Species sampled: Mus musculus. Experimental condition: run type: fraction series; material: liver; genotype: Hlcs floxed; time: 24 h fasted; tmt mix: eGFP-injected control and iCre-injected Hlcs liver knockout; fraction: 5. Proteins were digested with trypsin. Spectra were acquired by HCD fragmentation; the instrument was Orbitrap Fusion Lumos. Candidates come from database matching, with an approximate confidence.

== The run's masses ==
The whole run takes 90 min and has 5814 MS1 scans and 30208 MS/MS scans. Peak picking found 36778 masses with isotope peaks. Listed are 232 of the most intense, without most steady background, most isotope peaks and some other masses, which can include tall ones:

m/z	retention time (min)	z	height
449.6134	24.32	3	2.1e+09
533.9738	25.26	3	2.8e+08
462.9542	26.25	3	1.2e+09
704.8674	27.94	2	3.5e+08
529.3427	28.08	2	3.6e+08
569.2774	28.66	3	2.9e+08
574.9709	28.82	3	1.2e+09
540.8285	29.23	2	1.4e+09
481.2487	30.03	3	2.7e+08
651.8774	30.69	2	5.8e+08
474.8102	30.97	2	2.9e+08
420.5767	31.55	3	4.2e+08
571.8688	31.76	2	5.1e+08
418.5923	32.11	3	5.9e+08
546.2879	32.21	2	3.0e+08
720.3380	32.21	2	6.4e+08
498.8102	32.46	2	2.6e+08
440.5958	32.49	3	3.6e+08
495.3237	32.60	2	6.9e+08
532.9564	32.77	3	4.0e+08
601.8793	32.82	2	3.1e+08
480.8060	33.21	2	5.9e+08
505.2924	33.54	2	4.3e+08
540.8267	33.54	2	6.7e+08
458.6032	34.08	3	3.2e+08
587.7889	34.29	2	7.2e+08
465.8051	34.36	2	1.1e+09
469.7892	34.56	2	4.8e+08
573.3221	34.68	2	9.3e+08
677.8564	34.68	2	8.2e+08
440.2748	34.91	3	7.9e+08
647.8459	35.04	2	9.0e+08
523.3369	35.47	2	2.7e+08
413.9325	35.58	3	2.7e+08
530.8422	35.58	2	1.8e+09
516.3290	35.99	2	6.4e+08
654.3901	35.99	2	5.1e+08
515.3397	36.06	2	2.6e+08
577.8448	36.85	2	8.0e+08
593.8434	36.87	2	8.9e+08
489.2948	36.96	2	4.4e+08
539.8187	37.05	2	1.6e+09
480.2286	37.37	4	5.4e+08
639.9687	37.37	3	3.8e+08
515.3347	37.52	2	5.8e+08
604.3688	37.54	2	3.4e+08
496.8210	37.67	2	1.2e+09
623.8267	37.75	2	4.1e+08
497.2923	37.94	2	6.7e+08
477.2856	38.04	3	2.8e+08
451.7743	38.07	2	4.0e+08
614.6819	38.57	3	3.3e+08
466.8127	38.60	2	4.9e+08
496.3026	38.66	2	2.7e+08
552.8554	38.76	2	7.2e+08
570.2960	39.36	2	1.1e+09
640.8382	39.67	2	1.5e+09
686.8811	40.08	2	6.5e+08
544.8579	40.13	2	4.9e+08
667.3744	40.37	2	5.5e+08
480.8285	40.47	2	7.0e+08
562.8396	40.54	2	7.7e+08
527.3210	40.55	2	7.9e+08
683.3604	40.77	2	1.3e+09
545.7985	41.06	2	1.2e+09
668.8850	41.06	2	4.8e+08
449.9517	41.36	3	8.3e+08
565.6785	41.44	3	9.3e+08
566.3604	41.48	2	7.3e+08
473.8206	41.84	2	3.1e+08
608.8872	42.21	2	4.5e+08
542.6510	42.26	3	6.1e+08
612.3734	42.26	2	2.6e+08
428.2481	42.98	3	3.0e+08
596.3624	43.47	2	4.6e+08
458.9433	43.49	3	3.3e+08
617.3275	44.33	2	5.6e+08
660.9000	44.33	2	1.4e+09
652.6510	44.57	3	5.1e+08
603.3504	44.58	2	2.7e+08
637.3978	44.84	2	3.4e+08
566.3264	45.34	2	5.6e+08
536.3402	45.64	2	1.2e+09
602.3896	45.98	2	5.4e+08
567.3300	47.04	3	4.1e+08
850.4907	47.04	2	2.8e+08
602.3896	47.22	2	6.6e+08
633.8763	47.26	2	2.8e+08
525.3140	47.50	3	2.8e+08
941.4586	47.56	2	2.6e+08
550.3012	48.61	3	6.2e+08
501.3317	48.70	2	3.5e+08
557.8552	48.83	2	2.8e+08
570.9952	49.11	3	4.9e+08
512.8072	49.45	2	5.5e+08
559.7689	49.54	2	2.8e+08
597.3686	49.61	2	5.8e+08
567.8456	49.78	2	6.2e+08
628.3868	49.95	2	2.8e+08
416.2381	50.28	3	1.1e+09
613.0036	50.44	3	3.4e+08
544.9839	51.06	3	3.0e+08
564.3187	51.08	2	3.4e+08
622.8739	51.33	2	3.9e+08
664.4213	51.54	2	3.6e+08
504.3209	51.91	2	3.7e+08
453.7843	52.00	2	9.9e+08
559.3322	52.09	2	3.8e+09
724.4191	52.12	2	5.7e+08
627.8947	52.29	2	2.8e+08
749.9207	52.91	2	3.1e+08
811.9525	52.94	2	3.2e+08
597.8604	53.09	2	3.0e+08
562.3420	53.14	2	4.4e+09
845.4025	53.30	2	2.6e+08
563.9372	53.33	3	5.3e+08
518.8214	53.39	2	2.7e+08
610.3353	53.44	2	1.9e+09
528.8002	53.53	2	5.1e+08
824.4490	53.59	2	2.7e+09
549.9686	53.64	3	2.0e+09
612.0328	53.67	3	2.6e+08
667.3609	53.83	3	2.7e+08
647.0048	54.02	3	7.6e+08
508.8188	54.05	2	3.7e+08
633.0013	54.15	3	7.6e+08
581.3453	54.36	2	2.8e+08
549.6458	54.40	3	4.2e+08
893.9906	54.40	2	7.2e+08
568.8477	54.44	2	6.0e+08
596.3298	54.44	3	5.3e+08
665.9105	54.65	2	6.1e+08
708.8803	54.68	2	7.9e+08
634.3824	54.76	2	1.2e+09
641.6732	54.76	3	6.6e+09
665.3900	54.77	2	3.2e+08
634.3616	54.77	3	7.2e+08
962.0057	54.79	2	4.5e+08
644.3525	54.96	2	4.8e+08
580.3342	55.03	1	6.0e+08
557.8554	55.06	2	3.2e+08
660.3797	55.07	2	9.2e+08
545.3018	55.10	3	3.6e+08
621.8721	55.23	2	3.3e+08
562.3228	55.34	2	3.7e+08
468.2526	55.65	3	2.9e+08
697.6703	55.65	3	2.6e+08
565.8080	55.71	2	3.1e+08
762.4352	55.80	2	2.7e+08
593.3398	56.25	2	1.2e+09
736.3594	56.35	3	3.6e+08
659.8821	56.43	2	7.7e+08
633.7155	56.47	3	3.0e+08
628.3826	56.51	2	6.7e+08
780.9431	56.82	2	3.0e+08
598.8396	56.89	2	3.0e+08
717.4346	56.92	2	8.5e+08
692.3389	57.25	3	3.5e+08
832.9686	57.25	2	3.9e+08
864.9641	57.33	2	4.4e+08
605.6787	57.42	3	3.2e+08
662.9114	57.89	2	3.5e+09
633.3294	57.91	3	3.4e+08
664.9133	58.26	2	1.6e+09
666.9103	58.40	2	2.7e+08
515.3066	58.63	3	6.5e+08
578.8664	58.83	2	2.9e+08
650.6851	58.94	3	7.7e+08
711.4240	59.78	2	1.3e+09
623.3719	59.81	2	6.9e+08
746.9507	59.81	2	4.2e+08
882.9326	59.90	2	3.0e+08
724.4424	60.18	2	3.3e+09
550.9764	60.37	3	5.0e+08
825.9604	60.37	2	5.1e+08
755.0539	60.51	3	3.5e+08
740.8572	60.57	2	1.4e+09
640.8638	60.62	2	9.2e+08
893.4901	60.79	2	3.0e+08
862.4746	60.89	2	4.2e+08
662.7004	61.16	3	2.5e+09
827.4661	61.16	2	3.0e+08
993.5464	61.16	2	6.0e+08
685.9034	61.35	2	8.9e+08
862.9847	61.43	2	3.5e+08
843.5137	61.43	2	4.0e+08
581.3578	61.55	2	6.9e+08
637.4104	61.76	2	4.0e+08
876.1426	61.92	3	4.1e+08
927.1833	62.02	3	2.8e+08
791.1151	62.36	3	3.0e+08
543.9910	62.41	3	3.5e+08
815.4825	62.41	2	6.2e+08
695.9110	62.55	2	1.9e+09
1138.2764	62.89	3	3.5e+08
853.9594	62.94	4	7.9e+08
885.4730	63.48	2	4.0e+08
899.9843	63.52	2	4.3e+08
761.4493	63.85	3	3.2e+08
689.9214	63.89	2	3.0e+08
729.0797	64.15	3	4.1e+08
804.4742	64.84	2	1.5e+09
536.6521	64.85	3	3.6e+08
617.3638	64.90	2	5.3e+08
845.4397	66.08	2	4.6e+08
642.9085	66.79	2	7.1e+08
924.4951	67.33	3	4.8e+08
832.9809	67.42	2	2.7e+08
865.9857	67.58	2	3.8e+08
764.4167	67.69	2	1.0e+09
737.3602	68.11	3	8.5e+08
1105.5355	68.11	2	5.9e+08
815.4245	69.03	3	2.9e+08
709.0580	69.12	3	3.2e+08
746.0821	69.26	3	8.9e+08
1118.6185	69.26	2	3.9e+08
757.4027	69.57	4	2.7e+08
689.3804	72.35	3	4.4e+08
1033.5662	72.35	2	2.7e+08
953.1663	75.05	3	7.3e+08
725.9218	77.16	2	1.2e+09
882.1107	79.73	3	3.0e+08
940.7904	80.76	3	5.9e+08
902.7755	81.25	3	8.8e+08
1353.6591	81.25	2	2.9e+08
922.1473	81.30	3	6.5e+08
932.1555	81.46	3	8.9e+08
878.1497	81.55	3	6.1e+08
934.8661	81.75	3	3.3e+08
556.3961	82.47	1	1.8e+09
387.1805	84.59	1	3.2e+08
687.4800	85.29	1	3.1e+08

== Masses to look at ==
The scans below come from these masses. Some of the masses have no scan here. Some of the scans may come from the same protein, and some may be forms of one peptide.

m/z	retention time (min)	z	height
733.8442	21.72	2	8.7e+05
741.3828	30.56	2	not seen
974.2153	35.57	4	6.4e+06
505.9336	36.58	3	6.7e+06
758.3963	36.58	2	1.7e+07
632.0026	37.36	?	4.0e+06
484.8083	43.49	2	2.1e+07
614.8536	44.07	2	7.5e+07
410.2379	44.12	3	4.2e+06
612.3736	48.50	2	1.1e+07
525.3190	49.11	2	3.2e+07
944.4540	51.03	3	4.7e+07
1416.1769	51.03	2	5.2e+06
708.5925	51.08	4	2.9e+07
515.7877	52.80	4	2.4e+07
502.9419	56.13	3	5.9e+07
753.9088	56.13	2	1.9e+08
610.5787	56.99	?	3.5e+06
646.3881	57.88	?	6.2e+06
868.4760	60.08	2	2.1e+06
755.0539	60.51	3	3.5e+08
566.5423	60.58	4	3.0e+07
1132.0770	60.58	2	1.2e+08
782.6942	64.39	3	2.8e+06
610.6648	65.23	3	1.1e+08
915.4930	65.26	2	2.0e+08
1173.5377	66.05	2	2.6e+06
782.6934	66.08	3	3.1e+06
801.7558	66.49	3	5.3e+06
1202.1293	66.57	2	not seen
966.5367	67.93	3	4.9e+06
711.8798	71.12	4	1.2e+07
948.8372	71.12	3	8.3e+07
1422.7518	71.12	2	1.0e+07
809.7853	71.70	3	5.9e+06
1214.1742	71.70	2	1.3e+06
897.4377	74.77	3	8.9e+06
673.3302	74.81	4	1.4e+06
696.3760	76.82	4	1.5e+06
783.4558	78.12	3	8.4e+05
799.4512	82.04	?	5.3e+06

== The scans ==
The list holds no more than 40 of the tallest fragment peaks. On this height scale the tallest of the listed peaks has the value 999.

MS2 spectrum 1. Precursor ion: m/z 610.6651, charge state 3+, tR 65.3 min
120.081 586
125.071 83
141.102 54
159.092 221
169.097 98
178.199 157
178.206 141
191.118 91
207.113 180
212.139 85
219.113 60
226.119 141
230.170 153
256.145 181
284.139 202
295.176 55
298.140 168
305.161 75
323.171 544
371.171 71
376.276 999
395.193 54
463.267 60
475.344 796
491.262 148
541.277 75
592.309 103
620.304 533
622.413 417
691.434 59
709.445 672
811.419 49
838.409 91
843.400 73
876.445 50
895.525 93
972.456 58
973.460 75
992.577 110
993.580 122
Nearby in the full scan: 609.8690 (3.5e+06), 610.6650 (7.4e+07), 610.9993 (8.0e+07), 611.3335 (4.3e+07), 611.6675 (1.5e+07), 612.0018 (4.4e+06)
Call: FAPPQPAEPWSFVK[TMT6plex]
Confidence: 0.99
Annotated peaks: 120.081 (imm. F), 141.102 (AP-28 internal), 159.092 (imm. W), 169.097 (AP internal), 191.118 (a2), 219.113 (b2), 226.119 (PQ internal), 230.170 (tag ion), 256.145 (PW-28 internal), 284.139 (PW internal), 298.140 (PAE internal), 323.171 (PPQ internal), 371.171 (PWS internal), 376.276 (y1), 395.193 (PAEP internal), 475.344 (y2), 491.262 (PPQPA internal), 541.277 (b5), 620.304 (PPQPAE internal), 622.413 (y3), 691.434 (y4-18), 709.445 (y4), 838.409 (b8), 895.525 (y5), 992.577 (y6), 993.580 (y6 M+1)

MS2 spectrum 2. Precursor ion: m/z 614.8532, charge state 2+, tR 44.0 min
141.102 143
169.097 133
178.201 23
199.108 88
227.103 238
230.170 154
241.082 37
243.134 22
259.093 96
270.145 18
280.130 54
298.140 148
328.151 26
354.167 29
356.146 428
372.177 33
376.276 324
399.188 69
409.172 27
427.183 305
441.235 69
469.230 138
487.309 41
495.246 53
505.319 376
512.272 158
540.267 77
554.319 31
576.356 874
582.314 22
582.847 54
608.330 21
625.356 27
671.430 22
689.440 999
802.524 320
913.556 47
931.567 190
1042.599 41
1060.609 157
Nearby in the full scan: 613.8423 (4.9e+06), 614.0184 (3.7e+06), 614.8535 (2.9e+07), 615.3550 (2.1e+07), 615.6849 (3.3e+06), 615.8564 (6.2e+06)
Call: APEEILAEK[TMT6plex]
Confidence: 0.99
Annotated peaks: 141.102 (a2), 169.097 (b2), 199.108 (PE-28 internal), 227.103 (PE internal), 230.170 (tag ion), 241.082 (EE-18 internal), 243.134 (EI internal), 259.093 (EE internal), 270.145 (a3), 280.130 (b3-18), 298.140 (b3), 354.167 (EEI-18 internal), 356.146 (PEE internal), 372.177 (EEI internal), 376.276 (y1), 399.188 (a4), 409.172 (b4-18), 427.183 (b4), 469.230 (PEEI internal), 487.309 (y2-18), 505.319 (y2), 512.272 (a5), 540.267 (b5), 576.356 (y3), 582.314 (PEEIL internal), 671.430 (y4-18), 689.440 (y4), 802.524 (y5), 913.556 (y6-18), 931.567 (y6), 1042.599 (y7-18), 1060.609 (y7)

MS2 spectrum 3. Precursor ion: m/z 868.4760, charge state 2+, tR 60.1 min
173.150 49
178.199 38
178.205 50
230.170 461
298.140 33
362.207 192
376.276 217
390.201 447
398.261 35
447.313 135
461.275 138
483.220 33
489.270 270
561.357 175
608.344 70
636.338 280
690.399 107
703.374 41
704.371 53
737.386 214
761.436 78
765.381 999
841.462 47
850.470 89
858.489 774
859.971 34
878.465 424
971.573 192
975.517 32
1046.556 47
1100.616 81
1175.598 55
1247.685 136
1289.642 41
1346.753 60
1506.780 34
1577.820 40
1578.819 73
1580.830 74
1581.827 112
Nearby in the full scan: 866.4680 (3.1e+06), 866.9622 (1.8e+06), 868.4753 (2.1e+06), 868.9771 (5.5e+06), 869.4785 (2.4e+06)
Call: [TMT6plex]-C[Carbamidomethyl]VFELPAENAK[TMT6plex]
Confidence: 0.99
Annotated peaks: 230.170 (tag ion), 298.140 (PAE internal), 362.207 (a1), 376.276 (y1), 390.201 (b1), 447.313 (y2), 461.275 (a2), 483.220 (PAENA internal), 489.270 (b2), 561.357 (y3), 608.344 (a3), 636.338 (b3), 690.399 (y4), 737.386 (a4), 761.436 (y5), 765.381 (b4), 841.462 (y6-17), 850.470 (a5), 858.489 (y6), 859.971 (precursor-17^2+), 878.465 (b5), 971.573 (y7), 975.517 (b6), 1046.556 (b7), 1100.616 (y8), 1175.598 (b8), 1247.685 (y9), 1289.642 (b9), 1346.753 (y10)

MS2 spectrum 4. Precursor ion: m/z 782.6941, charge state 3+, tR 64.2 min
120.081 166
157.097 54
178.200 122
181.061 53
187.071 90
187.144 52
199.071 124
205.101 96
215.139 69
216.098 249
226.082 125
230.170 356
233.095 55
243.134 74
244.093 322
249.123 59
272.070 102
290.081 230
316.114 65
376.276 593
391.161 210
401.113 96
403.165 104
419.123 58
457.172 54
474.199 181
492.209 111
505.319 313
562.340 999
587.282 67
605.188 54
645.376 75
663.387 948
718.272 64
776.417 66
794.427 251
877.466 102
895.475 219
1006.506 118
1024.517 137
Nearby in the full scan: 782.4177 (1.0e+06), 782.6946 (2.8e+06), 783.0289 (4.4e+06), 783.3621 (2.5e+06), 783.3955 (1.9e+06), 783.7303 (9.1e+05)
Call: NEFTLGEEC[Carbamidomethyl]ELETMTGEK[TMT6plex]
Confidence: 0.99
Annotated peaks: 120.081 (imm. F), 187.071 (GE internal), 187.144 (TL-28 internal), 205.101 (TM-28 internal), 215.139 (TL internal), 216.098 (a2), 226.082 (b2-18), 230.170 (tag ion), 233.095 (TM internal), 243.134 (EL internal), 244.093 (b2), 249.123 (FT internal), 272.070 (EC[Carbamidomethyl]-18 internal), 290.081 (EC[Carbamidomethyl] internal), 316.114 (GEE internal), 376.276 (y1), 391.161 (b3), 401.113 (EEC[Carbamidomethyl]-18 internal), 403.165 (C[Carbamidomethyl]EL internal), 419.123 (EEC[Carbamidomethyl] internal), 474.199 (b4-18), 492.209 (b4), 505.319 (y2), 562.340 (y3), 587.282 (b5-18), 645.376 (y4-18), 663.387 (y4), 776.417 (y5-18), 794.427 (y5), 877.466 (y6-18), 895.475 (y6), 1006.506 (y7-18), 1024.517 (y7)

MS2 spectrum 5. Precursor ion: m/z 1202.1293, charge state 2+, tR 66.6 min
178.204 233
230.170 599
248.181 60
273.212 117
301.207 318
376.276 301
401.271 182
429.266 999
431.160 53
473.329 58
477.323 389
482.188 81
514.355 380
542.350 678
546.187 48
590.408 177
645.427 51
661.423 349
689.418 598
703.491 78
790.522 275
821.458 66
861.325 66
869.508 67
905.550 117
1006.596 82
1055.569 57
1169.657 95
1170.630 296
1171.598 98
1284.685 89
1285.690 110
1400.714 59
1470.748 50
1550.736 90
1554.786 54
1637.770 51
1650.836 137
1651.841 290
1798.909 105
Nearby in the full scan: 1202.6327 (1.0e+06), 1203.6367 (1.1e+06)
Call: [TMT6plex]-AQIFPM[Oxidation]ADDYTDSLITK[TMT6plex]
Confidence: 0.99
Annotated peaks: 230.170 (tag ion), 273.212 (a1), 301.207 (b1), 376.276 (y1), 401.271 (a2), 429.266 (b2), 431.160 (PM[Oxidation]AD internal), 477.323 (y2), 514.355 (a3), 542.350 (b3), 546.187 (PM[Oxidation]ADD internal), 590.408 (y3), 661.423 (a4), 689.418 (b4), 703.491 (y4), 790.522 (y5), 869.508 (b6-64), 905.550 (y6), 1006.596 (y7), 1055.569 (b8-64), 1169.657 (y8), 1284.685 (y9), 1285.690 (y9 M+1), 1470.748 (y11), 1650.836 (y13-64)

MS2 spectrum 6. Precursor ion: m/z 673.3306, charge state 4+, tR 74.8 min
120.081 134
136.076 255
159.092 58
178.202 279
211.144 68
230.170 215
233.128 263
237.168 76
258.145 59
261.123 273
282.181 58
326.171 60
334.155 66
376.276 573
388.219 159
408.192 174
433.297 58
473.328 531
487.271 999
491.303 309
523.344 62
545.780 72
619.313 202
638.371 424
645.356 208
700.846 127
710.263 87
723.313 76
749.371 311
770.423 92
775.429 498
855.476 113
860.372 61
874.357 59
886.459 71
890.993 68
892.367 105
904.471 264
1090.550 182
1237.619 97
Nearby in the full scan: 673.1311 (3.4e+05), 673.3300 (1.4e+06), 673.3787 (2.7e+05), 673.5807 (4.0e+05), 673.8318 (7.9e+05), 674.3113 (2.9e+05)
Call: YSNEDTLSVALPYFWEHFDK[TMT6plex]
Confidence: 0.99
Annotated peaks: 120.081 (imm. F), 136.076 (imm. Y), 159.092 (imm. W), 211.144 (LP internal), 230.170 (tag ion), 233.128 (PY-28 internal), 258.145 (SVA internal), 261.123 (PY internal), 282.181 (ALP internal), 334.155 (FW internal), 376.276 (y1), 388.219 (y4^2+), 408.192 (PYF internal), 491.303 (y2), 545.780 (y6^2+), 619.313 (y7^2+), 638.371 (y3), 700.846 (y8^2+), 710.263 (b6), 723.313 (PYFWE internal), 749.371 (y9^2+), 775.429 (y4), 860.372 (PYFWEH internal), 886.459 (y5-18), 892.367 (b8-18), 904.471 (y5), 1090.550 (y6), 1237.619 (y7)

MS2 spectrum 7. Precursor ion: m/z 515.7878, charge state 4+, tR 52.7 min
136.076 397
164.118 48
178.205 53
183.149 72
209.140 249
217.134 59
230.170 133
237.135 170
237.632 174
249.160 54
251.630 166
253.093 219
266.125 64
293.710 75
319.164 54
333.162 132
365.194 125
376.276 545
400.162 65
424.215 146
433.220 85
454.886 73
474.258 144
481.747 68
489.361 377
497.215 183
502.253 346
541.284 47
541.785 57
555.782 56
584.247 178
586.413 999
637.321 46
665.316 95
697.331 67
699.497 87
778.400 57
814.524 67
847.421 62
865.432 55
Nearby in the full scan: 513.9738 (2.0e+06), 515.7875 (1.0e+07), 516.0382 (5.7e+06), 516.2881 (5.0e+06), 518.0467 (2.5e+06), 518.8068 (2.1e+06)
Call: HVAGHYISPFHDIPLK[TMT6plex]
Confidence: 0.99
Annotated peaks: 136.076 (imm. Y), 209.140 (a2), 230.170 (tag ion), 237.135 (b2), 251.630 (b5^2+), 253.093 (HD internal), 266.125 (AGH internal), 293.710 (y3^2+), 333.162 (b6^2+), 365.194 (b4), 376.276 (y1), 400.162 (FHD internal), 424.215 (b8-18^2+), 433.220 (b8^2+), 474.258 (a5), 481.747 (b9^2+), 489.361 (y2), 497.215 (PFHD internal), 502.253 (b5), 586.413 (y3), 637.321 (a6), 665.316 (b6), 699.497 (y4), 778.400 (b7), 814.524 (y5), 847.421 (b8-18), 865.432 (b8)

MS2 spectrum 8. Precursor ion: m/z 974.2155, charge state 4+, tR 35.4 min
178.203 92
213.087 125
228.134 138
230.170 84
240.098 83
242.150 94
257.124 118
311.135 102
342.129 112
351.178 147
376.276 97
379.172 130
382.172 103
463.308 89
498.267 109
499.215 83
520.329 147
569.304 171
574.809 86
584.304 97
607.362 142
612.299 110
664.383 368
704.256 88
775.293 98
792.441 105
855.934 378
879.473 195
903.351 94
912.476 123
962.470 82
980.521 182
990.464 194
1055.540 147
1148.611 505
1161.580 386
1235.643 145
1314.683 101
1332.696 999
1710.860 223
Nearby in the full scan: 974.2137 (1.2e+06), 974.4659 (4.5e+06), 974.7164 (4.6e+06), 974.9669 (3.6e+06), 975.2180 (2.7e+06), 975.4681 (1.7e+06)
Call: AAVQQAPDESQM[Oxidation]AQTPDGTQLPSGHPSPATSQGSGSK[TMT6plex]
Confidence: 0.95
Annotated peaks: 213.087 (PD internal), 228.134 (VQ internal), 230.170 (tag ion), 242.150 (b3), 257.124 (QQ internal), 342.129 (PDE internal), 376.276 (y1), 379.172 (PSGH internal), 463.308 (y2), 498.267 (b5), 499.215 (PDGTQ internal), 520.329 (y3), 569.304 (b6), 574.809 (y10^2+), 607.362 (y4), 612.299 (PDGTQL internal), 664.383 (y5), 704.256 (PDESQM[Oxidation] internal), 792.441 (y6), 855.934 (y16^2+), 879.473 (y7), 912.476 (y17^2+), 980.521 (y8), 1055.540 (y20^2+), 1148.611 (y10), 1161.580 (y22^2+), 1235.643 (y11), 1314.683 (y12-18), 1332.696 (y12), 1710.860 (y16)

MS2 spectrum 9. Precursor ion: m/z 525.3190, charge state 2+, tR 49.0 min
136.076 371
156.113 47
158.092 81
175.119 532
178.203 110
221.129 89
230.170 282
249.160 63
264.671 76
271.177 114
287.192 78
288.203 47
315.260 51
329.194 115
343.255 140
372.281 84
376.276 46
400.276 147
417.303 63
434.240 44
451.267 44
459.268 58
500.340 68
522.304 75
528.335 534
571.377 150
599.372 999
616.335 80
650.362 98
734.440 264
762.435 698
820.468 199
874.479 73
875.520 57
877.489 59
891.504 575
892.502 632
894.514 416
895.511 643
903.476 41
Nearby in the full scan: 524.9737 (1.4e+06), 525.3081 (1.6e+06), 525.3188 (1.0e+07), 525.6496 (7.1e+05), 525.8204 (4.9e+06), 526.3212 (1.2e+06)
Call: [TMT6plex]-GLQAYIR
Confidence: 0.99
Annotated peaks: 136.076 (imm. Y), 158.092 (y1-17), 175.119 (y1), 230.170 (tag ion), 271.177 (y2-17), 287.192 (b1), 288.203 (y2), 372.281 (a2), 400.276 (b2), 434.240 (y3-17), 451.267 (y3), 500.340 (a3), 522.304 (y4), 528.335 (b3), 571.377 (a4), 599.372 (b4), 650.362 (y5), 734.440 (a5), 762.435 (b5), 875.520 (b6)

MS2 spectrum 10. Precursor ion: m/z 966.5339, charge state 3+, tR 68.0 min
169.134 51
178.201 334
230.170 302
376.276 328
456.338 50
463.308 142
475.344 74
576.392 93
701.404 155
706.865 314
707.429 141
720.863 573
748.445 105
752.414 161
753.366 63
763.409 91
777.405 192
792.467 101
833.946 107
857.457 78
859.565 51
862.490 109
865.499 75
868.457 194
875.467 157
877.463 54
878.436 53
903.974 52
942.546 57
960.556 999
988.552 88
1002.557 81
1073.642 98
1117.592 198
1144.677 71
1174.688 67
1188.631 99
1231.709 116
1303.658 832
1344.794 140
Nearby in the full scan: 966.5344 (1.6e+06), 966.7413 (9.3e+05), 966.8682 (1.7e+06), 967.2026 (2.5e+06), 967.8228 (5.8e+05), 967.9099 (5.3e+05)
Call: [TMT6plex]-VSLGDSSLEADHIISAIPASELSK[TMT6plex]
Confidence: 0.99
Annotated peaks: 230.170 (tag ion), 376.276 (y1), 463.308 (y2), 576.392 (y3), 701.404 (b5), 720.863 (b12^2+), 777.405 (b13^2+), 792.467 (y5), 833.946 (b14^2+), 857.457 (b7-18), 868.457 (b15-18^2+), 875.467 (b7), 877.463 (b15^2+), 903.974 (b16-18^2+), 942.546 (y7-18), 960.556 (y7), 988.552 (b8), 1073.642 (y8), 1117.592 (b9), 1144.677 (y9), 1188.631 (b10), 1231.709 (y10), 1303.658 (b11), 1344.794 (y11)

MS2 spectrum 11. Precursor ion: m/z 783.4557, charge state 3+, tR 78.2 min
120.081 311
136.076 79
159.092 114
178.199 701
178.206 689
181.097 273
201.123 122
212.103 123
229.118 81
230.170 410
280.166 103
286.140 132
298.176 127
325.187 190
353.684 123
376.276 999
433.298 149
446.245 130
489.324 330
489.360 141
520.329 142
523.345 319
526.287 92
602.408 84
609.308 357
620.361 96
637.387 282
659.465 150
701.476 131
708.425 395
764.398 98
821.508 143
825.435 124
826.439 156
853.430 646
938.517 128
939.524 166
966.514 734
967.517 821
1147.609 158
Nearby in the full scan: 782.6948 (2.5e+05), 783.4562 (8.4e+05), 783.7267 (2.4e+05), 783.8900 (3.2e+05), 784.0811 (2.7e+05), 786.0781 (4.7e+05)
Call: [TMT6plex]-ESYPFLPTVIDGVVLP[Oxidation]K[TMT6plex]
Confidence: 0.90
Annotated peaks: 120.081 (imm. F), 136.076 (imm. Y), 230.170 (tag ion), 280.166 (PTV-18 internal), 286.140 (IDG internal), 298.176 (PTV internal), 376.276 (y1), 446.245 (b2), 489.324 (y2), 526.287 (PTVID internal), 602.408 (y3), 609.308 (b3), 701.476 (y4), 825.435 (a5), 853.430 (b5), 938.517 (a6), 966.514 (b6), 967.517 (b6 M+1)

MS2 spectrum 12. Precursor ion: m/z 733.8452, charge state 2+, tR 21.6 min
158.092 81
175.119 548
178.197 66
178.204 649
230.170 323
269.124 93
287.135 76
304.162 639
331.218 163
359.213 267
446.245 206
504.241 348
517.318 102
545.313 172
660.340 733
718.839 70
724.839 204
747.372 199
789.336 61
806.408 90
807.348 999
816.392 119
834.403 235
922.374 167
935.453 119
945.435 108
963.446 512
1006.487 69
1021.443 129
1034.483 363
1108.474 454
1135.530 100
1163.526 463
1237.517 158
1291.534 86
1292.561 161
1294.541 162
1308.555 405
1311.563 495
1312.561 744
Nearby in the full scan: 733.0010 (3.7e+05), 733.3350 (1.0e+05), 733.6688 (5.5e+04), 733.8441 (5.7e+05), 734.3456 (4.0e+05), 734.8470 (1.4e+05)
Call: [TMT6plex]-ESVDSSEAEER
Confidence: 0.99
Annotated peaks: 158.092 (y1-17), 175.119 (y1), 230.170 (tag ion), 287.135 (y2-17), 304.162 (y2), 331.218 (a1), 359.213 (b1), 446.245 (b2), 504.241 (y4), 517.318 (a3), 545.313 (b3), 660.340 (b4), 724.839 (precursor-18^2+), 747.372 (b5), 789.336 (y7-18), 806.408 (a6), 807.348 (y7), 816.392 (b6-18), 834.403 (b6), 922.374 (y8), 935.453 (a7), 945.435 (b7-18), 963.446 (b7), 1006.487 (a8), 1021.443 (y9), 1034.483 (b8), 1108.474 (y10), 1135.530 (a9), 1163.526 (b9), 1292.561 (b10)

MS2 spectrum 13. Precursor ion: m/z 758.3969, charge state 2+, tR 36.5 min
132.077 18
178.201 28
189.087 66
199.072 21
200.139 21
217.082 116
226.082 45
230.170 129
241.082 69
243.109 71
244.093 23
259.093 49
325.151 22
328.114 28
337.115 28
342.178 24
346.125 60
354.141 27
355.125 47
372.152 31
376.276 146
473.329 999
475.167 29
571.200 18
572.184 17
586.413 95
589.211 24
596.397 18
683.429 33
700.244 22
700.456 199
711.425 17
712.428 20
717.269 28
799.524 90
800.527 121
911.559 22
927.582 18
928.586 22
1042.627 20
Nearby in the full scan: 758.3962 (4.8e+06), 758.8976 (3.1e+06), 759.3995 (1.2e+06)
Call: SEEENQVNLPK[TMT6plex]
Confidence: 0.99
Annotated peaks: 189.087 (a2), 199.072 (b2-18), 217.082 (b2), 226.082 (EN-18 internal), 230.170 (tag ion), 241.082 (EE-18 internal), 243.109 (NQ internal), 244.093 (EN internal), 259.093 (EE internal), 328.114 (b3-18), 342.178 (NQV internal), 346.125 (b3), 354.141 (ENQ-18 internal), 372.152 (ENQ internal), 376.276 (y1), 473.329 (y2), 475.167 (b4), 571.200 (b5-18), 572.184 (b5-17), 586.413 (y3), 589.211 (b5), 683.429 (y4-17), 700.244 (b6-17), 700.456 (y4), 717.269 (b6), 799.524 (y5), 927.582 (y6)

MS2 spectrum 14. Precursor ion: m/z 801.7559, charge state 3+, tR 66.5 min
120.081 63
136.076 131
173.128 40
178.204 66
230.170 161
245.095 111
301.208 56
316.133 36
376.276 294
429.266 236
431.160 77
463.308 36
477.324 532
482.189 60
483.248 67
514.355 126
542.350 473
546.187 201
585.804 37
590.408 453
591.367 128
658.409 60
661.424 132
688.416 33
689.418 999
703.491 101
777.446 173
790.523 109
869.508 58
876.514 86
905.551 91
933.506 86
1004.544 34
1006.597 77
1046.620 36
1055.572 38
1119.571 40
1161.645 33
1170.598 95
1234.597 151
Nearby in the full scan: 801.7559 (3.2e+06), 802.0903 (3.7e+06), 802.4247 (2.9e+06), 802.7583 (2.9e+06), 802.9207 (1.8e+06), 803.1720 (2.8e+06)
Same neutral mass as scan 5, in a different charge state and at about the same time. Recurring here: that scan's b4, y1, y2, y3, y4, y5, y6 and y7.
Call: [TMT6plex]-AQIFPM[Oxidation]ADDYTDSLITK[TMT6plex]
Confidence: 0.99
Annotated peaks: 120.081 (imm. F), 136.076 (imm. Y), 230.170 (tag ion), 245.095 (PM[Oxidation] internal), 301.208 (b1), 316.133 (PM[Oxidation]A internal), 376.276 (y1), 429.266 (b2), 431.160 (PM[Oxidation]AD internal), 477.324 (y2), 514.355 (a3), 542.350 (b3), 546.187 (PM[Oxidation]ADD internal), 590.408 (y3), 661.424 (a4), 689.418 (b4), 703.491 (y4), 790.523 (y5), 869.508 (b6-64), 905.551 (y6), 933.506 (b6), 1004.544 (b7), 1006.597 (y7), 1055.572 (b8-64), 1119.571 (b8), 1170.598 (b9-64), 1234.597 (b9)

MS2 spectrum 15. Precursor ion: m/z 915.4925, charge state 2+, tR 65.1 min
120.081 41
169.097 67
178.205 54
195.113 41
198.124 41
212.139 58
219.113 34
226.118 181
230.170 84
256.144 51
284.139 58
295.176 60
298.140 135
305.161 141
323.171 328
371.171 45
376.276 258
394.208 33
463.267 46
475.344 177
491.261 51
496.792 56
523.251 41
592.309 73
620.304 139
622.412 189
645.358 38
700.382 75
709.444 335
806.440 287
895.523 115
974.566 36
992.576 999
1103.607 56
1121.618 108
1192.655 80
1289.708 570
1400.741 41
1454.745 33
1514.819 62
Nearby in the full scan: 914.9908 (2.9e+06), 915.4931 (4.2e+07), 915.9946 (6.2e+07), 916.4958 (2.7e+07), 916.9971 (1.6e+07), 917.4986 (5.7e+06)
The same neutral mass as scan 1, at another charge and at about the same time. Shared peaks include scan 1's b2, y1, y2, y3, y4, y5 and y6.
Call: FAPPQPAEPWSFVK[TMT6plex]
Confidence: 0.99
Annotated peaks: 120.081 (imm. F), 169.097 (AP internal), 195.113 (PP internal), 198.124 (PQ-28 internal), 219.113 (b2), 226.118 (PQ internal), 230.170 (tag ion), 256.144 (PW-28 internal), 284.139 (PW internal), 298.140 (PAE internal), 323.171 (PPQ internal), 371.171 (PWS internal), 376.276 (y1), 394.208 (APPQ internal), 475.344 (y2), 491.261 (PPQPA internal), 523.251 (PQPAE internal), 620.304 (PPQPAE internal), 622.412 (y3), 645.358 (y9^2+), 700.382 (y10-18^2+), 709.444 (y4), 806.440 (y12^2+), 895.523 (y5), 974.566 (y6-18), 992.576 (y6), 1103.607 (y7-18), 1121.618 (y7), 1192.655 (y8), 1289.708 (y9), 1400.741 (y10-17), 1514.819 (y11)

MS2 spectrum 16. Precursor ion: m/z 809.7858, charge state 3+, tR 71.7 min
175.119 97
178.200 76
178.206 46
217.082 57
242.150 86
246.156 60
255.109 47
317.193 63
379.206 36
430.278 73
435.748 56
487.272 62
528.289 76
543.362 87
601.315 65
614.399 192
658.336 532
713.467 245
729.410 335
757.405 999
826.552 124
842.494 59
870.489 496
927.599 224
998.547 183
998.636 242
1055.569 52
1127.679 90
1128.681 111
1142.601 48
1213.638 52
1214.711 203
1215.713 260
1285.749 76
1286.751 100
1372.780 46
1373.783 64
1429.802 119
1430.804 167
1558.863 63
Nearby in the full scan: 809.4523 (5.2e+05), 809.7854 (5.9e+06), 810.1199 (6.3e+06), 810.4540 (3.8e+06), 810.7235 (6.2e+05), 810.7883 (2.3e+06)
Call: [TMT6plex]-AGEGGGVIQGSASEATLVALLAAR
Confidence: 0.99
Annotated peaks: 175.119 (y1), 217.082 (SE internal), 242.150 (IQ internal), 246.156 (y2), 317.193 (y3), 430.278 (y4), 487.272 (b3), 543.362 (y5), 601.315 (b5), 614.399 (y6), 658.336 (b6), 713.467 (y7), 729.410 (a7), 757.405 (b7), 826.552 (y8), 842.494 (a8), 870.489 (b8), 927.599 (y9), 998.547 (b9), 998.636 (y10), 1055.569 (b10), 1127.679 (y11), 1128.681 (y11 M+1), 1142.601 (b11), 1213.638 (b12), 1214.711 (y12), 1215.713 (y12 M+1), 1285.749 (y13), 1286.751 (y13 M+1), 1372.780 (y14), 1373.783 (y14 M+1), 1429.802 (y15), 1430.804 (y15 M+1)

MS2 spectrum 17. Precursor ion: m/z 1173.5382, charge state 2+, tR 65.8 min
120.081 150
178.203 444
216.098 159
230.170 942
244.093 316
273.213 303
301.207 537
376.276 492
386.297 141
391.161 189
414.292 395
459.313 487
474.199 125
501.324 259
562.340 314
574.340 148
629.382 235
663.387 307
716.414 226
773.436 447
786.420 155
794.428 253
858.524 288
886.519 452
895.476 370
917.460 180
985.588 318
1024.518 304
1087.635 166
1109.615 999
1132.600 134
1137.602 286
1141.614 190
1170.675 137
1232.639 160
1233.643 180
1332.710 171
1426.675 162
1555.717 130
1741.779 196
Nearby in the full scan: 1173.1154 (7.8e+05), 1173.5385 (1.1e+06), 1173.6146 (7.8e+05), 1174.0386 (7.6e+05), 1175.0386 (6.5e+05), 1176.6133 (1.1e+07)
The same neutral mass as scan 4, in a different charge state, but 2 min later. Shared peaks include scan 4's b2, b3, y1, y3, y4, y5, y6 and y7.
Call: NEFTLGEEC[Carbamidomethyl]ELETMTGEK[TMT6plex]
Confidence: 0.99
Annotated peaks: 120.081 (imm. F), 216.098 (a2), 230.170 (tag ion), 244.093 (b2), 376.276 (y1), 391.161 (b3), 474.199 (b4-18), 562.340 (y3), 663.387 (y4), 794.428 (y5), 895.476 (y6), 1024.518 (y7), 1137.602 (y8), 1426.675 (y10), 1555.717 (y11), 1741.779 (y13)

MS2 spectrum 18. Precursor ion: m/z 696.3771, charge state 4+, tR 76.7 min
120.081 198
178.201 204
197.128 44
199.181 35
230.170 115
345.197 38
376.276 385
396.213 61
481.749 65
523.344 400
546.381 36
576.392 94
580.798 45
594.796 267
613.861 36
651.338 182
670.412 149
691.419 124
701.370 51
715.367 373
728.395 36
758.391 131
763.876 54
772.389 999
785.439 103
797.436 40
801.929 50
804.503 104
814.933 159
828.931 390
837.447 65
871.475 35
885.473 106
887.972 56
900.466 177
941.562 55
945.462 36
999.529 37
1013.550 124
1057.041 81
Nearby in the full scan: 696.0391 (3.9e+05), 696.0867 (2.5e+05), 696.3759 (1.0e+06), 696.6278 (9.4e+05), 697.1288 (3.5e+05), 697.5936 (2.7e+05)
Call: [TMT6plex]-DAFERNPELQNLLLDDFFK[TMT6plex]
Confidence: 0.99
Annotated peaks: 120.081 (imm. F), 230.170 (tag ion), 345.197 (b1), 376.276 (y1), 481.749 (b6^2+), 523.344 (y2), 594.796 (b8^2+), 651.338 (b9^2+), 670.412 (y3), 715.367 (b10^2+), 763.876 (b11-17^2+), 772.389 (b11^2+), 785.439 (y4), 828.931 (b12^2+), 885.473 (b13^2+), 900.466 (y5), 945.462 (b6-17), 999.529 (b15^2+), 1013.550 (y6), 1057.041 (b16^2+)

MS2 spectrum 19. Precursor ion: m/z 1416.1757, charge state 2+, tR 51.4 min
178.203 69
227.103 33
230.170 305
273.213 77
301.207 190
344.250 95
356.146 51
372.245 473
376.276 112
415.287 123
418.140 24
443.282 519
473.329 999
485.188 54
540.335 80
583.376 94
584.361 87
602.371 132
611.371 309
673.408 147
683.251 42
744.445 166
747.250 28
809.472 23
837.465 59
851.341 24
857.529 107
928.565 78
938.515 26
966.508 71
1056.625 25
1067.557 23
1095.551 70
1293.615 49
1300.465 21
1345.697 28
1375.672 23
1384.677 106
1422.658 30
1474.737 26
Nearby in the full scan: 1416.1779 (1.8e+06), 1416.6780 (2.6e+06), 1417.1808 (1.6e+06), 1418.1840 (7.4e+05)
Call: [TMT6plex]-AAAPAPEEEM[Oxidation]DEC[Carbamidomethyl]EQALAAEPK[TMT6plex]
Confidence: 0.99
Annotated peaks: 227.103 (PE internal), 230.170 (tag ion), 273.213 (a1), 301.207 (b1), 344.250 (a2), 356.146 (PEE internal), 372.245 (b2), 376.276 (y1), 415.287 (a3), 418.140 (C[Carbamidomethyl]EQ internal), 443.282 (b3), 473.329 (y2), 485.188 (PEEE internal), 540.335 (b4), 583.376 (a5), 584.361 (y3-18), 602.371 (y3), 611.371 (b5), 673.408 (y4), 744.445 (y5), 747.250 (PEEEM[Oxidation]D internal), 809.472 (a7), 837.465 (b7), 857.529 (y6), 928.565 (y7), 938.515 (a8), 966.508 (b8), 1056.625 (y8), 1067.557 (a9), 1095.551 (b9), 1293.615 (b11-64), 1345.697 (y10), 1422.658 (b12-64), 1474.737 (y11)

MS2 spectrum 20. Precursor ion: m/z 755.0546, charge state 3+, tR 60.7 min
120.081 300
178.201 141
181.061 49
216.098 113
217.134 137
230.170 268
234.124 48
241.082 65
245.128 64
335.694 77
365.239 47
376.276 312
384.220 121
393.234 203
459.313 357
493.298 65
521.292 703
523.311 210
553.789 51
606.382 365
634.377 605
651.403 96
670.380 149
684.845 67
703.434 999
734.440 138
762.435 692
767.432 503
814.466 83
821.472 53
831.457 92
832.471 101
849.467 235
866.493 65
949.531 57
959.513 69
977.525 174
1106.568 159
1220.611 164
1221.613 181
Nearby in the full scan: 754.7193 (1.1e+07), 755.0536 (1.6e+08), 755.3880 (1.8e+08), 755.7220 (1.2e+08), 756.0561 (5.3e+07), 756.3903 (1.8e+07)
Call: [TMT6plex]-YQLQSQENFEPFM[Oxidation]K[TMT6plex]
Confidence: 0.99
Annotated peaks: 120.081 (imm. F), 216.098 (QS internal), 217.134 (PF-28 internal), 230.170 (tag ion), 245.128 (PF internal), 335.694 (y3^2+), 365.239 (a1), 376.276 (y1), 384.220 (y4^2+), 393.234 (b1), 459.313 (y2-64), 493.298 (a2), 521.292 (b2), 523.311 (y2), 606.382 (a3), 634.377 (b3), 670.380 (y3), 703.434 (y4-64), 734.440 (a4), 762.435 (b4), 767.432 (y4), 821.472 (a5), 831.457 (b5-18), 832.471 (y5-64), 849.467 (b5), 949.531 (a6), 959.513 (b6-18), 977.525 (b6), 1106.568 (b7), 1220.611 (b8), 1221.613 (b8 M+1)

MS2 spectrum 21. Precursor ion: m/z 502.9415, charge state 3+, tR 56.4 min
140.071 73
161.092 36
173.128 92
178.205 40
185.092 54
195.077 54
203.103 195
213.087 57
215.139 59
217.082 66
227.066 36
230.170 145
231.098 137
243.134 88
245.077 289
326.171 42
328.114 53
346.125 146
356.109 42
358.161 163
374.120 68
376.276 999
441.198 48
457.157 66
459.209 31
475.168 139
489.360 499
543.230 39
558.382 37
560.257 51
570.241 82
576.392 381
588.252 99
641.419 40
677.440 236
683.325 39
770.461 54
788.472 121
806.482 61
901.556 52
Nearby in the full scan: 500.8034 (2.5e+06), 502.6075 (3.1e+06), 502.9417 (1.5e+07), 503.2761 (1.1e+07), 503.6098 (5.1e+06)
Call: TEDELLETSLK[TMT6plex]
Confidence: 0.99
Annotated peaks: 203.103 (a2), 213.087 (b2-18), 215.139 (EL-28 internal), 217.082 (ED-28 internal), 227.066 (ED-18 internal), 230.170 (tag ion), 231.098 (b2), 243.134 (EL internal), 245.077 (ED internal), 328.114 (b3-18), 346.125 (b3), 356.109 (EDE-18 internal), 358.161 (DEL internal), 374.120 (EDE internal), 376.276 (y1), 457.157 (b4-18), 475.168 (b4), 489.360 (y2), 558.382 (y3-18), 560.257 (a5), 570.241 (b5-18), 576.392 (y3), 588.252 (b5), 677.440 (y4), 683.325 (b6-18), 788.472 (y5-18), 806.482 (y5), 901.556 (y6-18)

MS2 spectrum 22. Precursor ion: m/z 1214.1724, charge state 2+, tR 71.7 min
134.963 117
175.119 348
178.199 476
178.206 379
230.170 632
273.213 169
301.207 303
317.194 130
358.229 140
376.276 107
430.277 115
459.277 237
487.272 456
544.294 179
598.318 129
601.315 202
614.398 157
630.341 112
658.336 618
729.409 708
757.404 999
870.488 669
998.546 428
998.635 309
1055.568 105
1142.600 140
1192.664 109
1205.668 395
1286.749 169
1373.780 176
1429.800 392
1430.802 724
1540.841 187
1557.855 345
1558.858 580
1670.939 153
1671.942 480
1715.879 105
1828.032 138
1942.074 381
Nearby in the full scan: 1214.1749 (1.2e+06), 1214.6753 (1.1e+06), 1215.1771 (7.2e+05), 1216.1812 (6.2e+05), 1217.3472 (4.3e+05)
Same neutral mass as scan 16, at another charge and at about the same time. Shared peaks include scan 16's b10, b11, y1, y3, y4, y6, y10 and y15.
Call: [TMT6plex]-AGEGGGVIQGSASEATLVALLAAR
Confidence: 0.99
Annotated peaks: 175.119 (y1), 230.170 (tag ion), 273.213 (a1), 301.207 (b1), 317.194 (y3), 358.229 (b2), 430.277 (y4), 459.277 (a3), 487.272 (b3), 544.294 (b4), 601.315 (b5), 614.398 (y6), 630.341 (a6), 658.336 (b6), 729.409 (a7), 757.404 (b7), 870.488 (b8), 998.546 (b9), 998.635 (y10), 1055.568 (b10), 1142.600 (b11), 1205.668 (precursor-17^2+), 1429.800 (y15), 1540.841 (y16-17), 1557.855 (y16), 1558.858 (y16 M+1), 1670.939 (y17)

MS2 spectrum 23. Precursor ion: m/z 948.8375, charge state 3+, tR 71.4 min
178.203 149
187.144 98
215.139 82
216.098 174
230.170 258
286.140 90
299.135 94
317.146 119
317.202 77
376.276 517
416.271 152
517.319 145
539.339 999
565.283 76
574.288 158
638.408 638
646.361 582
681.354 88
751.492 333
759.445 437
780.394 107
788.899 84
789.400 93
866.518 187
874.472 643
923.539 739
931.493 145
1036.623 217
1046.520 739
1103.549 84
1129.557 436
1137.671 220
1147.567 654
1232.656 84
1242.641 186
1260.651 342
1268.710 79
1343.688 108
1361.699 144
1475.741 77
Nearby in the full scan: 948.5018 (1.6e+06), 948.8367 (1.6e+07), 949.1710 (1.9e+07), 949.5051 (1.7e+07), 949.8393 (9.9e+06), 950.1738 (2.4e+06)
Call: [TMT6plex]-SVTELN[Deamidated]GDTITNTMTLGDIVYK[TMT6plex]
Confidence: 0.99
Annotated peaks: 187.144 (TI-28 internal), 215.139 (TI internal), 216.098 (TN internal), 230.170 (tag ion), 286.140 (LN[Deamidated]G internal), 299.135 (TNT-18 internal), 317.146 (TNT internal), 317.202 (b1), 376.276 (y1), 416.271 (b2), 517.319 (b3), 539.339 (y2), 638.408 (y3), 646.361 (b4), 751.492 (y4), 759.445 (b5), 866.518 (y5), 874.472 (b6), 923.539 (y6), 931.493 (b7), 1036.623 (y7), 1046.520 (b8), 1129.557 (b9-18), 1137.671 (y8), 1147.567 (b9), 1232.656 (a10), 1242.641 (b10-18), 1260.651 (b10), 1268.710 (y9), 1343.688 (b11-18), 1361.699 (b11), 1475.741 (b12)

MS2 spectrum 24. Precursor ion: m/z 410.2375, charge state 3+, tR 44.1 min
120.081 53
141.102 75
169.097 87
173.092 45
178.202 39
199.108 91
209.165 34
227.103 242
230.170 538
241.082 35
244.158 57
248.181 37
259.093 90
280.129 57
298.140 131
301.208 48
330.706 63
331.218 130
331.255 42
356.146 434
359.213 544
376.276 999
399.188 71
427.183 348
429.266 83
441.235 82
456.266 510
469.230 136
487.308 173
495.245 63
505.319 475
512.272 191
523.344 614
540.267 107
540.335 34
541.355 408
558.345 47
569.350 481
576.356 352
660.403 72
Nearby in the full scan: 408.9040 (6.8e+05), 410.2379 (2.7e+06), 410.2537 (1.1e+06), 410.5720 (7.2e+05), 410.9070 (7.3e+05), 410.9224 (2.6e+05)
Same neutral mass as scan 2, in a different charge state and at about the same time. Shared peaks include that scan's b2, b3, b4, b5, y1, y2 and y3.
Call: APEEILAEK[TMT6plex]
Confidence: 0.99
Annotated peaks: 141.102 (a2), 169.097 (b2), 230.170 (tag ion), 244.158 (y2-18^2+), 280.129 (b3-18), 298.140 (b3), 356.146 (PEE internal), 376.276 (y1), 399.188 (a4), 427.183 (b4), 469.230 (PEEI internal), 487.308 (y2-18), 505.319 (y2), 512.272 (a5), 540.267 (b5), 558.345 (y3-18), 576.356 (y3)

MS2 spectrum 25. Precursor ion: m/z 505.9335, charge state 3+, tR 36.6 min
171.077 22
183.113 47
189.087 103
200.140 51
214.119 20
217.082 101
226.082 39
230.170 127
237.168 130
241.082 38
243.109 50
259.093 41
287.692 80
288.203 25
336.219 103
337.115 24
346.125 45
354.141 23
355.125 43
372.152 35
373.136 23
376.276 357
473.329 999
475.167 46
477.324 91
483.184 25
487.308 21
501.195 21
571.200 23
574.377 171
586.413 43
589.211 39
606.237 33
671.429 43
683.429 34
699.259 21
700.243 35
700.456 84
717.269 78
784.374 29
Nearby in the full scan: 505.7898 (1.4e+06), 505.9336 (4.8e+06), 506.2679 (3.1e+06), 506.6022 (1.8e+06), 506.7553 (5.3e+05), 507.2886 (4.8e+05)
The same neutral mass as scan 13, in a different charge state and at about the same time. Shared peaks include that scan's b3, b4, b5, b6, y1, y2, y3 and y4.
Call: SEEENQVNLPK[TMT6plex]
Confidence: 0.99
Annotated peaks: 189.087 (a2), 214.119 (VN internal), 217.082 (b2), 230.170 (tag ion), 237.168 (y2^2+), 241.082 (EE-18 internal), 243.109 (NQ internal), 259.093 (EE internal), 346.125 (b3), 354.141 (ENQ-18 internal), 355.125 (EEN-18 internal), 372.152 (ENQ internal), 373.136 (EEN internal), 376.276 (y1), 473.329 (y2), 475.167 (b4), 501.195 (EENQ internal), 571.200 (b5-18), 586.413 (y3), 589.211 (b5), 683.429 (y4-17), 699.259 (b6-18), 700.243 (b6-17), 700.456 (y4), 717.269 (b6)

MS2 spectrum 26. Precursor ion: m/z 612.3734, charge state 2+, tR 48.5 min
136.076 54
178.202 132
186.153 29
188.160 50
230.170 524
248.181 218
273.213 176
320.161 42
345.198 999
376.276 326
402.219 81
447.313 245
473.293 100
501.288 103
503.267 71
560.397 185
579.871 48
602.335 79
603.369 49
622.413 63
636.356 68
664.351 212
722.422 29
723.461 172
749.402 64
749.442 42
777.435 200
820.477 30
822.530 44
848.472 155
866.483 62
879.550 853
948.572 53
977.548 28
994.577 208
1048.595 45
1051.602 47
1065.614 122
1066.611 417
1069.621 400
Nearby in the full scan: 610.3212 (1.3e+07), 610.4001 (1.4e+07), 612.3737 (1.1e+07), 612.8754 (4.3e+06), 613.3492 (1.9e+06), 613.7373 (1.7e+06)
Call: [TMT6plex]-DSAVFVK[TMT6plex]
Confidence: 0.70
Other possibilities: [TMT6plex]-AAEYIAK[TMT6plex] - 0.05
More than one peptide fits the precursor and some of the fragments.
Annotated peaks (best match): 230.170 (tag ion), 345.198 (b1), 376.276 (y1), 503.267 (b3), 602.335 (b4), 603.369 (precursor-18^2+), 622.413 (y3), 749.402 (b5), 820.477 (a6), 848.472 (b6), 879.550 (y6)

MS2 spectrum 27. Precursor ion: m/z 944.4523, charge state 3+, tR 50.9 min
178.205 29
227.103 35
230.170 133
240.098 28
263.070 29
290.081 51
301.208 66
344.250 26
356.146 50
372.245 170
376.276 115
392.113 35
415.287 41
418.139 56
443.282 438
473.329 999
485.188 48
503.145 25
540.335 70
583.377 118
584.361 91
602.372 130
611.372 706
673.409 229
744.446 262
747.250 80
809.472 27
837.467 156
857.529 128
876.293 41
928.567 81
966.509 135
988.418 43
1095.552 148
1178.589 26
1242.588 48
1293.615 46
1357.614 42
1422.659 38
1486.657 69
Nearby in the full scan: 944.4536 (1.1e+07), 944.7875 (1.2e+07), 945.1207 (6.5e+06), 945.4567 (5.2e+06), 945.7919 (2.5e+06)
Same neutral mass as scan 19, at another charge and at about the same time. The peaks in common include that scan's b9, y1, y2, y3, y4, y5, y6 and y7.
Call: [TMT6plex]-AAAPAPEEEM[Oxidation]DEC[Carbamidomethyl]EQALAAEPK[TMT6plex]
Confidence: 0.99
Annotated peaks: 227.103 (PE internal), 230.170 (tag ion), 263.070 (M[Oxidation]D internal), 290.081 (EC[Carbamidomethyl] internal), 301.208 (b1), 344.250 (a2), 356.146 (PEE internal), 372.245 (b2), 376.276 (y1), 392.113 (EM[Oxidation]D internal), 415.287 (a3), 418.139 (C[Carbamidomethyl]EQ internal), 443.282 (b3), 473.329 (y2), 485.188 (PEEE internal), 540.335 (b4), 583.377 (a5), 584.361 (y3-18), 602.372 (y3), 611.372 (b5), 673.409 (y4), 744.446 (y5), 747.250 (PEEEM[Oxidation]D internal), 809.472 (a7), 837.467 (b7), 857.529 (y6), 928.567 (y7), 966.509 (b8), 1095.552 (b9), 1178.589 (b10-64), 1242.588 (b10), 1293.615 (b11-64), 1357.614 (b11), 1422.659 (b12-64), 1486.657 (b12)

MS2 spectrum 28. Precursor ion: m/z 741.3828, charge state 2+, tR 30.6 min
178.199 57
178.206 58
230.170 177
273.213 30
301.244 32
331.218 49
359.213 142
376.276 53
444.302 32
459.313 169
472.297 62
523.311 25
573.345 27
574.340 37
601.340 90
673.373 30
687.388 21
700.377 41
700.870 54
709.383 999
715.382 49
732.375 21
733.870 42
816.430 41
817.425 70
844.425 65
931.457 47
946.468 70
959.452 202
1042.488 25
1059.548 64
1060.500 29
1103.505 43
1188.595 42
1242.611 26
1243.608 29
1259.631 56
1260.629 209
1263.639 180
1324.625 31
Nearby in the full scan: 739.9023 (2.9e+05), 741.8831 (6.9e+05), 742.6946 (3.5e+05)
Call: [TMT6plex]-EIENEDM[Oxidation]K[TMT6plex]
Confidence: 0.99
Annotated peaks: 230.170 (tag ion), 331.218 (a1), 359.213 (b1), 376.276 (y1), 444.302 (a2), 459.313 (y2-64), 472.297 (b2), 523.311 (y2), 573.345 (a3), 574.340 (y3-64), 601.340 (b3), 687.388 (a4), 709.383 (precursor-64^2+), 715.382 (b4), 732.375 (precursor-18^2+), 816.430 (a5), 817.425 (y5-64), 844.425 (b5), 931.457 (a6), 946.468 (y6-64), 959.452 (b6), 1042.488 (b7-64), 1059.548 (y7-64)

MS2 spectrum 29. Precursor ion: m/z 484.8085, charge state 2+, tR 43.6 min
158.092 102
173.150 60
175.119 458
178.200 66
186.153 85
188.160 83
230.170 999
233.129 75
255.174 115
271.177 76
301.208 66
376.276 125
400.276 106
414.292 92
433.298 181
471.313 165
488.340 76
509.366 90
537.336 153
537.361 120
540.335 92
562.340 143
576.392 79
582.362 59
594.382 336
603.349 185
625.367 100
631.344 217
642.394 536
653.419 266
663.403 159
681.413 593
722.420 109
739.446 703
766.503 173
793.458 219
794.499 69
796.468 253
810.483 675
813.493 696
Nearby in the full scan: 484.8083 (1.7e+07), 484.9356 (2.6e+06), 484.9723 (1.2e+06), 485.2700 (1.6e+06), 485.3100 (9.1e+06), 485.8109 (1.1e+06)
Call: [TMT6plex]-PPLGSLR
Confidence: 0.98
Annotated peaks: 158.092 (y1-17), 175.119 (y1), 230.170 (tag ion), 271.177 (y2-17), 509.366 (a3), 537.361 (b3), 594.382 (b4), 625.367 (y6-17), 642.394 (y6), 653.419 (a5), 663.403 (b5-18), 681.413 (b5), 766.503 (a6), 794.499 (b6)

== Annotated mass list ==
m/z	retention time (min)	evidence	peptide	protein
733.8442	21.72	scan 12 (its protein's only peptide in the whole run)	[TMT6plex]-ESVDSSEAEER	RIKEN cDNA 5031439G07 gene (B1APX2) (rests on one peptide)
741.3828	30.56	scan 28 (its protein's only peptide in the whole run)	[TMT6plex]-EIENEDM[Oxidation]K[TMT6plex]	Diaph1 (rests on one peptide)
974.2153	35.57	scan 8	AAVQQAPDESQM[Oxidation]AQTPDGTQLPSGHPSPATSQGSGSK[TMT6plex]	Alas1
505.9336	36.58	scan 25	SEEENQVNLPK[TMT6plex]	Gch1
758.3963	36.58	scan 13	SEEENQVNLPK[TMT6plex]	Gch1
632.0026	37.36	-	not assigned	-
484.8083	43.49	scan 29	[TMT6plex]-PPLGSLR	Ces1d (or a close relative)
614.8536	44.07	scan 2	APEEILAEK[TMT6plex]	Ces1d (or a close relative)
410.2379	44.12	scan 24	APEEILAEK[TMT6plex]	Ces1d (or a close relative)
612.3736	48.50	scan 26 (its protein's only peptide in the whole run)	[TMT6plex]-DSAVFVK[TMT6plex] (uncertain)	Lpl, if the peptide is right (rests on one peptide)
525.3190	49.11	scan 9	[TMT6plex]-GLQAYIR	Ddc
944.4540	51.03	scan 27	[TMT6plex]-AAAPAPEEEM[Oxidation]DEC[Carbamidomethyl]EQALAAEPK[TMT6plex]	Eef1g
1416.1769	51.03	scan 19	[TMT6plex]-AAAPAPEEEM[Oxidation]DEC[Carbamidomethyl]EQALAAEPK[TMT6plex]	Eef1g
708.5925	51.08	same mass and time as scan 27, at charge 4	[TMT6plex]-AAAPAPEEEM[Oxidation]DEC[Carbamidomethyl]EQALAAEPK[TMT6plex]	Eef1g
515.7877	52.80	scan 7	HVAGHYISPFHDIPLK[TMT6plex]	Ppa2
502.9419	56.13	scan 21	TEDELLETSLK[TMT6plex]	Ces1d
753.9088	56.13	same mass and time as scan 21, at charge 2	TEDELLETSLK[TMT6plex]	Ces1d
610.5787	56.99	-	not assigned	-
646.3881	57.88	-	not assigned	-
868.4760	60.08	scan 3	[TMT6plex]-C[Carbamidomethyl]VFELPAENAK[TMT6plex]	Vapb
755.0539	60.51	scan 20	[TMT6plex]-YQLQSQENFEPFM[Oxidation]K[TMT6plex]	Fabp1
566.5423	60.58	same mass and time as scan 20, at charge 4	[TMT6plex]-YQLQSQENFEPFM[Oxidation]K[TMT6plex]	Fabp1
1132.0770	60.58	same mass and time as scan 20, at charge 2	[TMT6plex]-YQLQSQENFEPFM[Oxidation]K[TMT6plex]	Fabp1
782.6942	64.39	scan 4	NEFTLGEEC[Carbamidomethyl]ELETMTGEK[TMT6plex]	Fabp1
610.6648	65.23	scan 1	FAPPQPAEPWSFVK[TMT6plex]	Ces1d (or a close relative)
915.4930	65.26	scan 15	FAPPQPAEPWSFVK[TMT6plex]	Ces1d (or a close relative)
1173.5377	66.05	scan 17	NEFTLGEEC[Carbamidomethyl]ELETMTGEK[TMT6plex]	Fabp1
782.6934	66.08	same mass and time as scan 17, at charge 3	NEFTLGEEC[Carbamidomethyl]ELETMTGEK[TMT6plex]	Fabp1
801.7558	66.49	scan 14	[TMT6plex]-AQIFPM[Oxidation]ADDYTDSLITK[TMT6plex]	Alas1
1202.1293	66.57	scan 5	[TMT6plex]-AQIFPM[Oxidation]ADDYTDSLITK[TMT6plex]	Alas1
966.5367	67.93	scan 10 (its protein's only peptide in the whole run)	[TMT6plex]-VSLGDSSLEADHIISAIPASELSK[TMT6plex]	Ppox (rests on one peptide)
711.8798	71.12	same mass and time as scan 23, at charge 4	[TMT6plex]-SVTELN[Deamidated]GDTITNTMTLGDIVYK[TMT6plex]	Fabp1
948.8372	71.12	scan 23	[TMT6plex]-SVTELN[Deamidated]GDTITNTMTLGDIVYK[TMT6plex]	Fabp1
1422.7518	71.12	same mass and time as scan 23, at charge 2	[TMT6plex]-SVTELN[Deamidated]GDTITNTMTLGDIVYK[TMT6plex]	Fabp1
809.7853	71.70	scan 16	[TMT6plex]-AGEGGGVIQGSASEATLVALLAAR	Ddc
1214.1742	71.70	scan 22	[TMT6plex]-AGEGGGVIQGSASEATLVALLAAR	Ddc
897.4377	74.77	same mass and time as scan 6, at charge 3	YSNEDTLSVALPYFWEHFDK[TMT6plex]	Eef1g
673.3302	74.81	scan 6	YSNEDTLSVALPYFWEHFDK[TMT6plex]	Eef1g
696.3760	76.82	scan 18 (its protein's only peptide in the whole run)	[TMT6plex]-DAFERNPELQNLLLDDFFK[TMT6plex]	Pgd (rests on one peptide)
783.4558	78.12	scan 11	[TMT6plex]-ESYPFLPTVIDGVVLP[Oxidation]K[TMT6plex]	Ces1d
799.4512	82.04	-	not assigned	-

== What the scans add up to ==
- Scans 1, 2, 11, 15, 21, 24 and 29: 5 peptides of Carboxylesterase 1D (Ces1d, Q8VCT4). These scans cover residues 58-78, 289-299 and 313-338 of its 565 residues. 3 of the peptides could also come from a close relative.
- Scans 4, 17, 20 and 23: 3 peptides of Fatty acid-binding protein, liver (Fabp1, P12710). These scans cover residues 7-20, 61-78 and 100-121 of its 127 residues.
- Scans 5, 8 and 14: 2 peptides of 5-aminolevulinate synthase, non-specific, mitochondrial (Alas1, Q8VC19). These scans cover residues 73-109 and 228-244 of its 642 residues.
- Scans 6, 19 and 27: 2 peptides of Elongation factor 1-gamma (Eef1g, Q9D8N0). These scans cover residues 254-275 and 297-316 of its 437 residues.
- Scans 9, 16 and 22: 2 peptides of Aromatic-L-amino-acid decarboxylase (Ddc, O88533). These scans cover residues 137-160 and 373-379 of its 480 residues.